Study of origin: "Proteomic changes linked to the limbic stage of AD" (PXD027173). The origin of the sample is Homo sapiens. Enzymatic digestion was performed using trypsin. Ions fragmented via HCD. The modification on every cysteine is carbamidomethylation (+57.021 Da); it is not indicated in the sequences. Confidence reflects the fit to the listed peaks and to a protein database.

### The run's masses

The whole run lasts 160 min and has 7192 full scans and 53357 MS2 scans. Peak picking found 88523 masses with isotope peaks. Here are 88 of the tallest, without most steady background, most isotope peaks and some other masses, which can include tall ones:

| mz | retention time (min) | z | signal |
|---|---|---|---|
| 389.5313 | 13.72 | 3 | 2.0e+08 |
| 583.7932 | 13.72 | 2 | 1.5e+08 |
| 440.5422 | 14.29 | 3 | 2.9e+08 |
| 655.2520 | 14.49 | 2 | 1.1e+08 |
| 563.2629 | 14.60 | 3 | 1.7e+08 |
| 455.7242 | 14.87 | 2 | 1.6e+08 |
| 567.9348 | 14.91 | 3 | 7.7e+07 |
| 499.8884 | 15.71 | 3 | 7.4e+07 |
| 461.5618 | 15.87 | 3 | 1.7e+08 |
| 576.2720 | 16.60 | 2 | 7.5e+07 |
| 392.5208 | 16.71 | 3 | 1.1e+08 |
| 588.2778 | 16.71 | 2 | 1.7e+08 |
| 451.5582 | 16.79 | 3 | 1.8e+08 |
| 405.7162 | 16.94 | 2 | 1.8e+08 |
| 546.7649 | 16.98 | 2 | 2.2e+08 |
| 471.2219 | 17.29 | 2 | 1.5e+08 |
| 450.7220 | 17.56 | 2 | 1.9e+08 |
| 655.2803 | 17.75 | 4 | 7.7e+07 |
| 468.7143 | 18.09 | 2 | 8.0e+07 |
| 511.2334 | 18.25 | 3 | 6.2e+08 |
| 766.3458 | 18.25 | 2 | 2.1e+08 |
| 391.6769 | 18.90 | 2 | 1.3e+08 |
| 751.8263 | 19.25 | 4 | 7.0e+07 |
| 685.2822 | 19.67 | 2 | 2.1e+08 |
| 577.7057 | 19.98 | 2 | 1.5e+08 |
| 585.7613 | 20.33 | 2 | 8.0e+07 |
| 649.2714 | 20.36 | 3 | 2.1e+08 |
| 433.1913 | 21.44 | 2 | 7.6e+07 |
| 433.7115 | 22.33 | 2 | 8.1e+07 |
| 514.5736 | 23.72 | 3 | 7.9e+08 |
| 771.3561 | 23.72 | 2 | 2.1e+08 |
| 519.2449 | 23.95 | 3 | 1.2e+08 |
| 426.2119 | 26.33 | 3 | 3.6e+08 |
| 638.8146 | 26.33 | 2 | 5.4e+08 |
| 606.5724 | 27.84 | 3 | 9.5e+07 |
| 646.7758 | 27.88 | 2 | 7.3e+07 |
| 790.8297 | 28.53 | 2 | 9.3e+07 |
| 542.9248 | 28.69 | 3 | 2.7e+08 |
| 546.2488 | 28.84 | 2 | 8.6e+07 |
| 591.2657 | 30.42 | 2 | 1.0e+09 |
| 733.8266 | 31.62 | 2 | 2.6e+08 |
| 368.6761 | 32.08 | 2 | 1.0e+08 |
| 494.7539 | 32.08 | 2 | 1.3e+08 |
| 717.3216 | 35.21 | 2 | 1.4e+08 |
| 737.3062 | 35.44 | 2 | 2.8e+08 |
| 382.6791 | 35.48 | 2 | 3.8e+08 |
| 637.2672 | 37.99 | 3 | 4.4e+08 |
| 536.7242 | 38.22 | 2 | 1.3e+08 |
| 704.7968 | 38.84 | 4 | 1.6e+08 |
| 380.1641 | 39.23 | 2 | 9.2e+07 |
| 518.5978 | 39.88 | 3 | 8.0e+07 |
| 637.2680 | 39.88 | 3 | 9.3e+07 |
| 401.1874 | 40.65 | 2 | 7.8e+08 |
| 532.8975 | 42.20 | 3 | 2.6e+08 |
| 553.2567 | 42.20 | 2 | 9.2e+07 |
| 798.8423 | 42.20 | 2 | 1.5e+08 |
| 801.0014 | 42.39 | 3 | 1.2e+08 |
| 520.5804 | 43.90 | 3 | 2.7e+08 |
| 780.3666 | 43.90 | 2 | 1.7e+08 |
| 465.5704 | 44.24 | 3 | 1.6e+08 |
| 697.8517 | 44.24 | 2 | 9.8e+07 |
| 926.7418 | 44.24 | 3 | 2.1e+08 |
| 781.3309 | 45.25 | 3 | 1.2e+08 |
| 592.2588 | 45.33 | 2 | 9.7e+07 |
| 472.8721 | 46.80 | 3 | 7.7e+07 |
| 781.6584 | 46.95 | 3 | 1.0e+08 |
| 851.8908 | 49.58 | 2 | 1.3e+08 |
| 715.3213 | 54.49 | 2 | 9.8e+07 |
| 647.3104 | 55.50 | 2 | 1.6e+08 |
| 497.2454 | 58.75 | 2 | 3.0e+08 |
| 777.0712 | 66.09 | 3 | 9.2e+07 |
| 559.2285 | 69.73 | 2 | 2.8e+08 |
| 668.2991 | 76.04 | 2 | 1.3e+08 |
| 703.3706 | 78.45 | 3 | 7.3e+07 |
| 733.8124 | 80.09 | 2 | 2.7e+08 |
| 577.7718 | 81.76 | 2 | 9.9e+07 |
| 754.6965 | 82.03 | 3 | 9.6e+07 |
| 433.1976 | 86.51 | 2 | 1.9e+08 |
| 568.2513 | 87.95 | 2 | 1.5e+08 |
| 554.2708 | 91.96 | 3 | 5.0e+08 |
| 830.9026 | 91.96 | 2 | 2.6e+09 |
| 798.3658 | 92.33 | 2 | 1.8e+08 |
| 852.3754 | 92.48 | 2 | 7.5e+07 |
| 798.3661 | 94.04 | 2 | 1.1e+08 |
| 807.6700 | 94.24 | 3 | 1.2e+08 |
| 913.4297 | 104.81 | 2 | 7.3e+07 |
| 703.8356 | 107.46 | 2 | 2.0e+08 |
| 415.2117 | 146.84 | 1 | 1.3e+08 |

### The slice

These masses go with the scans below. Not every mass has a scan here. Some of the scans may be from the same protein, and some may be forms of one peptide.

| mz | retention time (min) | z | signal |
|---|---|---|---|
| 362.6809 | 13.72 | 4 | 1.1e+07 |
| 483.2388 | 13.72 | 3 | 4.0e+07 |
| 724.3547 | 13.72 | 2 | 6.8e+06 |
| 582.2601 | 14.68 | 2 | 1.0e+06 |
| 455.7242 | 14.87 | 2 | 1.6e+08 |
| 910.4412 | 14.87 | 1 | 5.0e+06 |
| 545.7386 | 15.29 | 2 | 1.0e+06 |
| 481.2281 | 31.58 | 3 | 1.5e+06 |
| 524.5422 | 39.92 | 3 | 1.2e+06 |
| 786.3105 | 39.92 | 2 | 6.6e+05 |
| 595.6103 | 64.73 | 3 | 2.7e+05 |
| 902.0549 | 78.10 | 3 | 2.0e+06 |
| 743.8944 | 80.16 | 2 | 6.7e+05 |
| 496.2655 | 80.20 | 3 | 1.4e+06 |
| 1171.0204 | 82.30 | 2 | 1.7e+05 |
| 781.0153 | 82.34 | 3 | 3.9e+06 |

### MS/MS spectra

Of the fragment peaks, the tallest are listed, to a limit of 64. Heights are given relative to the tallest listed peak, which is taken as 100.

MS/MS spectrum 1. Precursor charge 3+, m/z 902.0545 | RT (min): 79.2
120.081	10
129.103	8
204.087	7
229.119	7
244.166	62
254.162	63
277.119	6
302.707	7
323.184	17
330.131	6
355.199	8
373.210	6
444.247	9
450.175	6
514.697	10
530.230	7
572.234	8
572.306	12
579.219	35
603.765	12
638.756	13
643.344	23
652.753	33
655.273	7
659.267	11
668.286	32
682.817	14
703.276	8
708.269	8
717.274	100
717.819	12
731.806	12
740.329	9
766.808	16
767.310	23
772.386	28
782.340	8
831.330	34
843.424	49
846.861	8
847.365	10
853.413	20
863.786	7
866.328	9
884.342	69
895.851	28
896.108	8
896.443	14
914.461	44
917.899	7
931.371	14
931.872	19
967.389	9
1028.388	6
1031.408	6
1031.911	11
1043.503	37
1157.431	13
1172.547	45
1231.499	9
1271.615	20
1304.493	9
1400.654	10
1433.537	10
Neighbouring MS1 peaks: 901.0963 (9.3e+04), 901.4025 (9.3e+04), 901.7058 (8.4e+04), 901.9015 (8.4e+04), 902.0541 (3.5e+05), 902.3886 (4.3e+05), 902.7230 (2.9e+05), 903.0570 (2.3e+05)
Fragment annotation: y2+ at 244.166 | y3+ at 373.210 | y4+ at 444.247 | y5+ at 572.306 | y6+ at 643.344 | y7+ at 772.386 | y8+ at 843.424 | y9+ at 914.461 | y10+ at 1043.503 | y11+ at 1172.547 | y12+ at 1271.615 | y13+ at 1400.654 | b2+ at 254.162 | b5+ at 655.273 | b7++ at 450.175 | b8+ at 1028.388 | b8++ at 514.697 | b9+ at 1157.431 | b9++ at 579.219 | b10+ at 1304.493 | b10++ at 652.753 | b11+ at 1433.537 | b11++ at 717.274 | b12++ at 766.808 | b13++ at 831.330 | b14++ at 895.851 | b15++ at 931.371 | b17++ at 1031.408 | y1-H2O+ at 129.103 | y3-H2O+ at 355.199 | y9-H2O+ at 896.443 | b3-H3PO4+ at 323.184 | b9-H3PO4++ at 530.230 | b10-H3PO4++ at 603.765 | b11-H3PO4++ at 668.286 | b11-H2O++ at 708.269 | b12-H3PO4++ at 717.819 | b13-H3PO4++ at 782.340 | b14-H3PO4++ at 846.861 | b16-H3PO4++ at 917.899 | internal-EV at 229.119 | internal-EF at 277.119 | internal-EEA at 330.131 | F immonium at 120.081 | b12++ 13C at 767.310 | b14-H3PO4++ 13C at 847.365 | b15++ 13C at 931.872 | b17++ 13C at 1031.911
Ranking:
- RPS[Phospho]PHDEEEFEVEEAAEAQAEPK [confident]
Protein: Microtubule-associated protein 2 (MAP2, P11137)

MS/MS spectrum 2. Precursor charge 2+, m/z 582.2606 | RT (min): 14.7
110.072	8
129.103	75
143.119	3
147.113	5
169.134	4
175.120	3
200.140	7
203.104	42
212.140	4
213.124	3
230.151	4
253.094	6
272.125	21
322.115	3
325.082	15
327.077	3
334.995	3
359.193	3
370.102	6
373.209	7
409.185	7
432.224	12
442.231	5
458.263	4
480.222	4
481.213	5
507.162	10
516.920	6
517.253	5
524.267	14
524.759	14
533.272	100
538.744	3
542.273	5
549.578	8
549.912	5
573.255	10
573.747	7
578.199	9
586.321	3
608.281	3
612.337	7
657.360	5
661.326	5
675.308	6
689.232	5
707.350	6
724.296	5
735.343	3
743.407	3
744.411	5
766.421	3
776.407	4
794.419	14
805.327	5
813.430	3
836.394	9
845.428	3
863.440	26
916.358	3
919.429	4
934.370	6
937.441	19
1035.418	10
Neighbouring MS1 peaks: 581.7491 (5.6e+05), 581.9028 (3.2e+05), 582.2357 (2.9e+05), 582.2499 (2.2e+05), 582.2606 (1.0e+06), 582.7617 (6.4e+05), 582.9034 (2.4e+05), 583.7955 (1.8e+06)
Fragment annotation: y2+ at 203.104 | y3+ at 370.102 | y4+ at 507.162 | y5+ at 578.199 | y7+ at 805.327 | y8+ at 934.370 | y9+ at 1035.418 | b2+ at 230.151 | b3+ at 359.193 | b4+ at 458.263 | b5+ at 586.321 | b6+ at 657.360 | b7+ at 794.419 | b8++ at 481.213 | y3-H3PO4+ at 272.125 | y4-H3PO4+ at 409.185 | y5-H3PO4+ at 480.222 | y6-H3PO4+ at 608.281 | y6-NH3+ at 689.232 | y7-H3PO4+ at 707.350 | y8-H3PO4+ at 836.394 | y8-H2O+ at 916.358 | y9-H3PO4+ at 937.441 | b2-H2O+ at 212.140 | b2-NH3+ at 213.124 | b7-H2O+ at 776.407 | b8-H3PO4+ at 863.440 | b8-H3PO4++ at 432.224 | a7+ at 766.421 | precursor-H3PO4++ at 533.272 | precursor-H2O++ at 573.255 | precursor-NH3++ at 573.747 | H immonium at 110.072
Ranking:
- KTEVQAHS[Phospho]PS [confident]
Protein: Microtubule-associated protein 2 (MAP2, P11137)

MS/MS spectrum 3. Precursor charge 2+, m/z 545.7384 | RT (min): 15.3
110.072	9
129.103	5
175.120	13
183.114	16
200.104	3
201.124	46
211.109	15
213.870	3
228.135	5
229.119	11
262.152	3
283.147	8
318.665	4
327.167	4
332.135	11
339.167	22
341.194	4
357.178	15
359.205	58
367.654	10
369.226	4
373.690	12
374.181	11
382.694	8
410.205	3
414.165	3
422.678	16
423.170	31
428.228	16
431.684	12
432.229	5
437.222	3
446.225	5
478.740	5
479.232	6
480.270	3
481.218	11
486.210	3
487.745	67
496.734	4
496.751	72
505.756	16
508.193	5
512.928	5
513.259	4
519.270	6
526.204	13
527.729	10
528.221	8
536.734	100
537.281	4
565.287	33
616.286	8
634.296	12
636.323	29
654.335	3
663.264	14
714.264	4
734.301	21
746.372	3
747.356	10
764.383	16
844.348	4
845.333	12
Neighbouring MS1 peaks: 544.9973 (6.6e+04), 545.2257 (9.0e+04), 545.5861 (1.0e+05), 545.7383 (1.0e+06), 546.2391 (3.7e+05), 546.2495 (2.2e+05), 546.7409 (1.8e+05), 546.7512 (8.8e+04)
Fragment annotation: y1+ at 175.120 | y2+ at 262.152 | y3+ at 359.205 | y4+ at 526.204 | y5+ at 663.264 | y5++ at 332.135 | y6+ at 734.301 | y6++ at 367.654 | y7++ at 431.684 | y8++ at 481.218 | b2+ at 229.119 | b3+ at 357.178 | y3-H2O+ at 341.194 | y4-H3PO4+ at 428.228 | y4-H2O+ at 508.193 | y5-H3PO4+ at 565.287 | y5-H3PO4++ at 283.147 | y6-H3PO4+ at 636.323 | y6-H3PO4++ at 318.665 | y7-H3PO4+ at 764.383 | y7-H2O+ at 844.348 | y7-NH3+ at 845.333 | y7-H3PO4++ at 382.694 | y7-H2O++ at 422.678 | y7-NH3++ at 423.170 | y8-H3PO4++ at 432.229 | b2-H2O+ at 211.109 | b3-H2O+ at 339.167 | b4-H2O+ at 410.205 | b6-H3PO4+ at 634.296 | b6-H2O+ at 714.264 | a2+ at 201.124 | precursor-H3PO4++ at 496.751 | precursor-H2O++ at 536.734 | internal-QA at 200.104 | internal-VQ at 228.135 | H immonium at 110.072
Ranking:
- EVQAHS[Phospho]PSR [confident]
Protein: Microtubule-associated protein 2 (MAP2, P11137)

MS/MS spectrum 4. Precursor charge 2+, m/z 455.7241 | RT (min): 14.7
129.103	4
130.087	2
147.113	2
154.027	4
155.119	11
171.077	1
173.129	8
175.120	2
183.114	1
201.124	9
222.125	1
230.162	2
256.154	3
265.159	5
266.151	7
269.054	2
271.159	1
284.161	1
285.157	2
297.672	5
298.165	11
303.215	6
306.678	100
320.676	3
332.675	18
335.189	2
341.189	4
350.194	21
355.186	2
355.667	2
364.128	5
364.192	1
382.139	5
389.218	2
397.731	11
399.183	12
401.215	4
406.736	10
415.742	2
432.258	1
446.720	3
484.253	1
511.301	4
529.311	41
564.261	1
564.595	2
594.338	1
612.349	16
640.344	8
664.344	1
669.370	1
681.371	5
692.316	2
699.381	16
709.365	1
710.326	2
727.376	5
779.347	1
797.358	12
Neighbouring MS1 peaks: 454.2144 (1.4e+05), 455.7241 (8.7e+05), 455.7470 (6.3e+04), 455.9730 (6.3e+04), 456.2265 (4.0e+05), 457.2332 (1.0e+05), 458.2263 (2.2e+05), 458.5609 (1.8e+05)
Fragment annotation: y1+ at 147.113 | y2+ at 303.215 | y3+ at 432.258 | y4+ at 529.311 | y4++ at 265.159 | y5+ at 710.326 | y5++ at 355.667 | y6+ at 797.358 | y6++ at 399.183 | b2+ at 201.124 | b3+ at 382.139 | y1-H2O+ at 129.103 | y1-NH3+ at 130.087 | y4-H2O+ at 511.301 | y4-H2O++ at 256.154 | y5-H3PO4+ at 612.349 | y5-H2O+ at 692.316 | y5-H3PO4++ at 306.678 | y6-H3PO4+ at 699.381 | y6-H2O+ at 779.347 | y6-H3PO4++ at 350.194 | b2-H2O+ at 183.114 | b3-H3PO4+ at 284.161 | b3-H2O+ at 364.128 | a2+ at 173.129 | precursor-H3PO4++ at 406.736 | precursor-H2O++ at 446.720 | internal-ST[Phospho] at 269.054
Ranking:
- IST[Phospho]PERK [confident]
Protein: Microtubule-associated protein 2 (MAP2, P11137)

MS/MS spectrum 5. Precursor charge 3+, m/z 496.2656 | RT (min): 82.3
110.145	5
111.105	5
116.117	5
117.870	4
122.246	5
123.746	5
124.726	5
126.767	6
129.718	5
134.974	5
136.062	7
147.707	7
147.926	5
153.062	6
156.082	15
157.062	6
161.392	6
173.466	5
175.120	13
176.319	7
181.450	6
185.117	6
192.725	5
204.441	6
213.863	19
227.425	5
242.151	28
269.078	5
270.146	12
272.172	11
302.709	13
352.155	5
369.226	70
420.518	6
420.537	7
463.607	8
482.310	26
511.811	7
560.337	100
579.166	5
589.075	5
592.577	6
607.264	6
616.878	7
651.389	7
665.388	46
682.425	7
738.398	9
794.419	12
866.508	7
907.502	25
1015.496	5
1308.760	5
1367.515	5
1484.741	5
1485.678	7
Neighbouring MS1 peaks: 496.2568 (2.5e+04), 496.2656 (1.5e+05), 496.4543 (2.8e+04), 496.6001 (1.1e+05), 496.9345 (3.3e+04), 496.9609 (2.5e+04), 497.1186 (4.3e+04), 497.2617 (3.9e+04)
Fragment annotation: y1+ at 175.120 | y2+ at 272.172 | y3+ at 369.226 | y3++ at 185.117 | y4+ at 482.310 | y6+ at 682.425 | y8+ at 866.508 | y9++ at 511.811 | y10++ at 560.337 | y11++ at 616.878 | y12-H3PO4++ at 651.389 | b2-H3PO4+ at 157.062 | b3-H3PO4+ at 270.146 | b8-H3PO4+ at 794.419 | b9-H3PO4+ at 907.502 | precursor-H3PO4+++ at 463.607
Ranking:
- SS[Phospho]LPRPSSILPPR [probable]
- S[Phospho]SLPRPSSILPPR [unlikely]
The peaks do not settle the modification site.
Protein: Microtubule-associated protein 2 (MAP2, P11137)

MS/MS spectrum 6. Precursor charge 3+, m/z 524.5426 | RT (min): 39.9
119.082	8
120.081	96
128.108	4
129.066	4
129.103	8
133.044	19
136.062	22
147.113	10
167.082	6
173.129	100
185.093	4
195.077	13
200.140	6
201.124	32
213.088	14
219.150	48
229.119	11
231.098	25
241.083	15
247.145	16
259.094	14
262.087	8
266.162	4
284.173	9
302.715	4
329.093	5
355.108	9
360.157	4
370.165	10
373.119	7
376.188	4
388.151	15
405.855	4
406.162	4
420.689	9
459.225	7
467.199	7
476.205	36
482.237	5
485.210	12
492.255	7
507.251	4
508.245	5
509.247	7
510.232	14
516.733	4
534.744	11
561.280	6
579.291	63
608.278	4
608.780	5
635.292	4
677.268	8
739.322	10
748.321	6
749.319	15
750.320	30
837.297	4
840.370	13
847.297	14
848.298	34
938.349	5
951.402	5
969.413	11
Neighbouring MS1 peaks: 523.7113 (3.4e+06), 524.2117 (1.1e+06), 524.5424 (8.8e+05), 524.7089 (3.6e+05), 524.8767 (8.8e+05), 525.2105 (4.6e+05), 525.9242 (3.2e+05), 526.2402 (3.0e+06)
Fragment annotation: y1+ at 147.113 | y2+ at 284.173 | y5+ at 677.268 | y6+ at 837.297 | y7+ at 938.349 | b2+ at 259.094 | b3+ at 406.162 | y1-H2O+ at 129.103 | y2-H2O+ at 266.162 | y4-H3PO4+ at 482.237 | y5-H3PO4+ at 579.291 | y6-H3PO4+ at 739.322 | y6-H3PO4++ at 370.165 | y7-H3PO4+ at 840.370 | y7-H3PO4++ at 420.689 | y8-H3PO4+ at 969.413 | y8-H3PO4++ at 485.210 | y9-H3PO4++ at 534.744 | y10-H3PO4++ at 608.278 | b2-H2O+ at 241.083 | b3-H2O+ at 388.151 | a2+ at 231.098 | internal-EFV at 376.188 | F immonium at 120.081 | C(cam) immonium at 133.044 | y10-H3PO4++ 13C at 608.780
Ranking:
- EEFVETCPS[Phospho]EHK [confident]
Protein: Microtubule-associated protein 2 (MAP2, P11137)

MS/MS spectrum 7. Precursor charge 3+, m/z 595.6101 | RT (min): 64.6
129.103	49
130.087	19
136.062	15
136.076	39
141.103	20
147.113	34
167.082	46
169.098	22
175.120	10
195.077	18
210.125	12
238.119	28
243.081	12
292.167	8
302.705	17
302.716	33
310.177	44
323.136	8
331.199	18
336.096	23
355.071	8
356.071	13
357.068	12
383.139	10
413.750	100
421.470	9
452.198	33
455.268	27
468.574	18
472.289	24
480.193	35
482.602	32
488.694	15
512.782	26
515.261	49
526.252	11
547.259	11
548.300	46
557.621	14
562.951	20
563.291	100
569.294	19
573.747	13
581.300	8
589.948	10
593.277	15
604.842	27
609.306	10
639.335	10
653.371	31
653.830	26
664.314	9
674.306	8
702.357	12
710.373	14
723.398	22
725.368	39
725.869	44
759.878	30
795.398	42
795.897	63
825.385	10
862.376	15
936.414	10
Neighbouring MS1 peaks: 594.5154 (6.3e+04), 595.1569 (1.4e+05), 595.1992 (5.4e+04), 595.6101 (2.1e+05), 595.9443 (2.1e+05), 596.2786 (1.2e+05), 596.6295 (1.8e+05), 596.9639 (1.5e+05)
Fragment annotation: y1+ at 147.113 | y2+ at 310.177 | y4+ at 526.252 | y5+ at 639.335 | y6+ at 710.373 | y12++ at 725.368 | b2+ at 169.098 | b3+ at 336.096 | b8++ at 488.694 | b10++ at 573.747 | y1-H2O+ at 129.103 | y1-NH3+ at 130.087 | y2-H2O+ at 292.167 | y13-H3PO4++ at 759.878 | y14-H3PO4++ at 795.398 | b3-H3PO4+ at 238.119 | b11-H3PO4++ at 581.300 | a2+ at 141.103 | precursor-H3PO4+++ at 562.951 | Y immonium at 136.076 | y12++ 13C at 725.869 | y14-H3PO4++ 13C at 795.897
Ranking:
- PAS[Phospho]PEREEVALSEYK [confident]
Protein: Microtubule-associated protein 2 (MAP2, P11137)

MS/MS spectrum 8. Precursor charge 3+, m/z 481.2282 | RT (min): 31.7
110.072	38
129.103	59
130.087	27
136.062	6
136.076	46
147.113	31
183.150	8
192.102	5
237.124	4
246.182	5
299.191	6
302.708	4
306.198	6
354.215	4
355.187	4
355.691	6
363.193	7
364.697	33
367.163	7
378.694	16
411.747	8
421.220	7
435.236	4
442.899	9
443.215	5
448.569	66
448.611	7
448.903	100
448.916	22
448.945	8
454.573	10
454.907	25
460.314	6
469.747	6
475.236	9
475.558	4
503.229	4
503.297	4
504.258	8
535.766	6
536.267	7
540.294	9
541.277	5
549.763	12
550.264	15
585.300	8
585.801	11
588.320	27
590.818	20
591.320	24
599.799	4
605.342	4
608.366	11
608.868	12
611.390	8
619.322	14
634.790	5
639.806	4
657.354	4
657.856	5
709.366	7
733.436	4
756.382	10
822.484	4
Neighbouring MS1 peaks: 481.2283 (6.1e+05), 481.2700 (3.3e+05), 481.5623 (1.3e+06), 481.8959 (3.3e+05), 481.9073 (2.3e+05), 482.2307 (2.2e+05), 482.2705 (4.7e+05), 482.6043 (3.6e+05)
Fragment annotation: y1+ at 147.113 | y2+ at 246.182 | y10++ at 639.806 | b3+ at 421.220 | b5+ at 619.322 | b6+ at 756.382 | b6++ at 378.694 | b7++ at 435.236 | y1-H2O+ at 129.103 | y1-NH3+ at 130.087 | y4-H3PO4+ at 475.236 | y5-H3PO4+ at 588.320 | y6-H3PO4++ at 363.193 | y9-H3PO4++ at 540.294 | y10-H3PO4++ at 590.818 | b8-H3PO4++ at 469.747 | b9-H3PO4++ at 549.763 | a2+ at 237.124 | precursor-H3PO4+++ at 448.569 | precursor-NH3+++ at 475.558 | H immonium at 110.072 | Y immonium at 136.076 | precursor-H3PO4+++ 13C at 448.903 | b9-H3PO4++ 13C at 550.264 | y10-H3PO4++ 13C at 591.320
Ranking:
- YTRPTHLS[Phospho]CVK [confident]
Protein: Microtubule-associated protein 2 (MAP2, P11137)

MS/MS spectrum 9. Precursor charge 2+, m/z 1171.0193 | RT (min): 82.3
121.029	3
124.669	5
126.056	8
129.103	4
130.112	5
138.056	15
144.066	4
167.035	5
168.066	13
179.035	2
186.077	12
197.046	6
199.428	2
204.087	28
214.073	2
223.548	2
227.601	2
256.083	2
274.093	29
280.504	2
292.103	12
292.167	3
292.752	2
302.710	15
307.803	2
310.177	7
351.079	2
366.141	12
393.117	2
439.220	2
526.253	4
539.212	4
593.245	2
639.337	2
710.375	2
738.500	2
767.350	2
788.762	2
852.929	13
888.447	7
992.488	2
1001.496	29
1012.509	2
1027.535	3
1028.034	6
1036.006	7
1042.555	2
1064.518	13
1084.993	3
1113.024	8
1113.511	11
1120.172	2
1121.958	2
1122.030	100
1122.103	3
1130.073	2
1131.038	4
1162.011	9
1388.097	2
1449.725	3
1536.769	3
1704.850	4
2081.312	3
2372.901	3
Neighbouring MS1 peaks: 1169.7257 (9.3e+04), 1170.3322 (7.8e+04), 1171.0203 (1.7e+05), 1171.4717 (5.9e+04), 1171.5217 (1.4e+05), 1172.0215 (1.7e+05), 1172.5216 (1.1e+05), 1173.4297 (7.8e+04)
Compared with scan 7, the neutral mass is about 556.22 Da heavier. Shared peaks include that scan's y2+, y4+, y5+ and y6+.
Fragment annotation: y2+ at 310.177 | y3+ at 439.220 | y4+ at 526.253 | y5+ at 639.337 | y6+ at 710.375 | y12+ at 1449.725 | y13+ at 1536.769 | y15+ at 1704.850 | y15++ at 852.929 | y16++ at 888.447 | y18++ at 1001.496 | y19++ at 1084.993 | y20++ at 1113.511 | y1-H2O+ at 129.103 | y2-H2O+ at 292.167 | y18-H2O++ at 992.488 | y19-H3PO4++ at 1036.006 | y20-H3PO4++ at 1064.518 | b6-H3PO4+ at 539.212 | b15-H3PO4++ at 767.350 | precursor-H3PO4++ at 1122.030 | precursor-H2O++ at 1162.011
Ranking:
- DGS[Phospho]PEAPASPEREEVALSEYK [confident]
Protein: Microtubule-associated protein 2 (MAP2, P11137)

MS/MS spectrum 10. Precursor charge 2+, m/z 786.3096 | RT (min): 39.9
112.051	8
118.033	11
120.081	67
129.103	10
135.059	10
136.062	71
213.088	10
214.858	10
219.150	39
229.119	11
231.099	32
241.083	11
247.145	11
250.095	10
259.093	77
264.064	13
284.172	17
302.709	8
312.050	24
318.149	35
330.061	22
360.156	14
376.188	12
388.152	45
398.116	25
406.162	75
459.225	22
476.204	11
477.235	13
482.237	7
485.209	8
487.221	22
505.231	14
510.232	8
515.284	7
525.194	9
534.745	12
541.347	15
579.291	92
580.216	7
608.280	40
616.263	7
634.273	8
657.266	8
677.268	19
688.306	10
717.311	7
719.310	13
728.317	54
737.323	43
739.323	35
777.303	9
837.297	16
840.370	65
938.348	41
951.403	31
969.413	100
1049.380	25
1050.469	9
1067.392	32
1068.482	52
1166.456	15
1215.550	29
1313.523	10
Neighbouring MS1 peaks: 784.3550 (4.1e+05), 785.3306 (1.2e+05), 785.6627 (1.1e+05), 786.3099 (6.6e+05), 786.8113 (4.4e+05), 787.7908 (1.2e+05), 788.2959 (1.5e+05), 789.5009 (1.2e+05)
The same neutral mass as scan 6, in a different charge state and at about the same time. The peaks in common include that scan's b2+, b3+, y2+, y5+, y6+ and y7+.
Fragment annotation: y2+ at 284.172 | y4+ at 580.216 | y5+ at 677.268 | y6+ at 837.297 | y7+ at 938.348 | y8+ at 1067.392 | y9+ at 1166.456 | y10+ at 1313.523 | y10++ at 657.266 | b2+ at 259.093 | b3+ at 406.162 | b4+ at 505.231 | b5+ at 634.273 | y1-H2O+ at 129.103 | y4-H3PO4+ at 482.237 | y5-H3PO4+ at 579.291 | y6-H3PO4+ at 739.323 | y7-H3PO4+ at 840.370 | y8-H3PO4+ at 969.413 | y8-H2O+ at 1049.380 | y8-H3PO4++ at 485.209 | y8-H2O++ at 525.194 | y9-H3PO4+ at 1068.482 | y9-H3PO4++ at 534.745 | y10-H3PO4+ at 1215.550 | y10-H3PO4++ at 608.280 | b2-H2O+ at 241.083 | b3-H2O+ at 388.152 | b4-H2O+ at 487.221 | b5-H2O+ at 616.263 | b6-H2O+ at 717.311 | a2+ at 231.099 | a4+ at 477.235 | precursor-H3PO4++ at 737.323 | precursor-H2O++ at 777.303 | internal-FV-CO at 219.150 | internal-VE at 229.119 | internal-FV at 247.145 | internal-EFV at 376.188 | F immonium at 120.081
Ranking:
- EEFVETCPS[Phospho]EHK [confident]
Protein: Microtubule-associated protein 2 (MAP2, P11137)

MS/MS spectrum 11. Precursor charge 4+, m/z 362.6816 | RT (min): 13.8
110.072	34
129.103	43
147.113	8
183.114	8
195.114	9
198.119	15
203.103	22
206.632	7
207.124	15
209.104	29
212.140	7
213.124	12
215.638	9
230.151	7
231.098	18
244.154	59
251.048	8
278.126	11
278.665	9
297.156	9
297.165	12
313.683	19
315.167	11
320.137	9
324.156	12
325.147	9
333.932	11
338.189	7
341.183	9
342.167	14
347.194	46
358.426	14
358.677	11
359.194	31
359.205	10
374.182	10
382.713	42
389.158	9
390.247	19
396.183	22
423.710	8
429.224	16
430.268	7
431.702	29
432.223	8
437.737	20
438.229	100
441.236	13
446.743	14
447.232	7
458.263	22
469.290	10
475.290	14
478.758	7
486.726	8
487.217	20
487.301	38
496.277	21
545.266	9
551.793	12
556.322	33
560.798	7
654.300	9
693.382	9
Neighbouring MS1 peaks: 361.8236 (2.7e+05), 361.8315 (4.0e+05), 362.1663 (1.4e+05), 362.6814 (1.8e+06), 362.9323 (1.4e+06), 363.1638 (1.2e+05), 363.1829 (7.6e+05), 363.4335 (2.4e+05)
Against scan 2, the neutral mass is about 284.19 Da heavier. Recurring here: scan 2's b2+, b3+ and b4+. Moved by the same mass: scan 2's y2+ to 487.301 (y4+ here), y3+ to 654.300 (y5+ here).
Fragment annotation: y1+ at 147.113 | y3+ at 390.247 | y4+ at 487.301 | y4++ at 244.154 | y5+ at 654.300 | y6++ at 396.183 | y7++ at 431.702 | y9++ at 545.266 | b2+ at 230.151 | b3+ at 359.194 | b4+ at 458.263 | y1-H2O+ at 129.103 | y4-H2O+ at 469.290 | y5-H3PO4+ at 556.322 | y5-H3PO4++ at 278.665 | y6-H3PO4+ at 693.382 | y6-H3PO4++ at 347.194 | y7-H3PO4++ at 382.713 | y8-H3PO4++ at 446.743 | y8-H2O++ at 486.726 | y8-NH3++ at 487.217 | y9-H3PO4++ at 496.277 | y10-H3PO4++ at 560.798 | b2-H2O+ at 212.140 | b2-NH3+ at 213.124 | b3-H2O+ at 341.183 | b3-NH3+ at 342.167 | b4-NH3+ at 441.236 | b8-H3PO4++ at 432.223 | a4+ at 430.268 | precursor-H3PO4++++ at 338.189 | precursor-NH3++++ at 358.426 | internal-TE-CO at 203.103 | internal-AH at 209.104 | internal-TE at 231.098 | H immonium at 110.072 | precursor-NH3++++ 13C at 358.677
Ranking:
- KTEVQAHS[Phospho]PSRK [confident]
Protein: Microtubule-associated protein 2 (MAP2, P11137)

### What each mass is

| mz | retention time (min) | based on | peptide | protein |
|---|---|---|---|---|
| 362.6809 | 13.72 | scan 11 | KTEVQAHS[Phospho]PSRK | MAP2 |
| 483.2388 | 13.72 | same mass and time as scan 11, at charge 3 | KTEVQAHS[Phospho]PSRK | MAP2 |
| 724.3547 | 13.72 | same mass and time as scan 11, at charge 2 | KTEVQAHS[Phospho]PSRK | MAP2 |
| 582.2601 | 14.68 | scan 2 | KTEVQAHS[Phospho]PS | MAP2 |
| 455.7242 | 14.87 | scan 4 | IST[Phospho]PERK | MAP2 |
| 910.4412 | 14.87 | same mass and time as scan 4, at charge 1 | IST[Phospho]PERK | MAP2 |
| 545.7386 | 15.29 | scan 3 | EVQAHS[Phospho]PSR | MAP2 |
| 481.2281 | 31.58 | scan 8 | YTRPTHLS[Phospho]CVK | MAP2 |
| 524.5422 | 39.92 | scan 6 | EEFVETCPS[Phospho]EHK | MAP2 |
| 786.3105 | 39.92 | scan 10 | EEFVETCPS[Phospho]EHK | MAP2 |
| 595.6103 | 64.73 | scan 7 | PAS[Phospho]PEREEVALSEYK | MAP2 |
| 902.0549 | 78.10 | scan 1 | RPS[Phospho]PHDEEEFEVEEAAEAQAEPK | MAP2 |
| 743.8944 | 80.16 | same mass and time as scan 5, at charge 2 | SS[Phospho]LPRPSSILPPR (site uncertain) | MAP2 |
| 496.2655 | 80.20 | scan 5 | SS[Phospho]LPRPSSILPPR (site uncertain) | MAP2 |
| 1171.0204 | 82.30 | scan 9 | DGS[Phospho]PEAPASPEREEVALSEYK | MAP2 |
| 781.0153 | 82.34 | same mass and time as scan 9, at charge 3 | DGS[Phospho]PEAPASPEREEVALSEYK | MAP2 |

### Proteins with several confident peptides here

- Scans 1, 2, 3, 4, 5, 6, 7, 8, 9, 10 and 11: 10 peptides of Microtubule-associated protein 2 (MAP2, P11137). These scans cover residues 1267-1278, 1322-1365, 1438-1444, 1473-1484, 1493-1503 and 1539-1551 of its 1827 residues.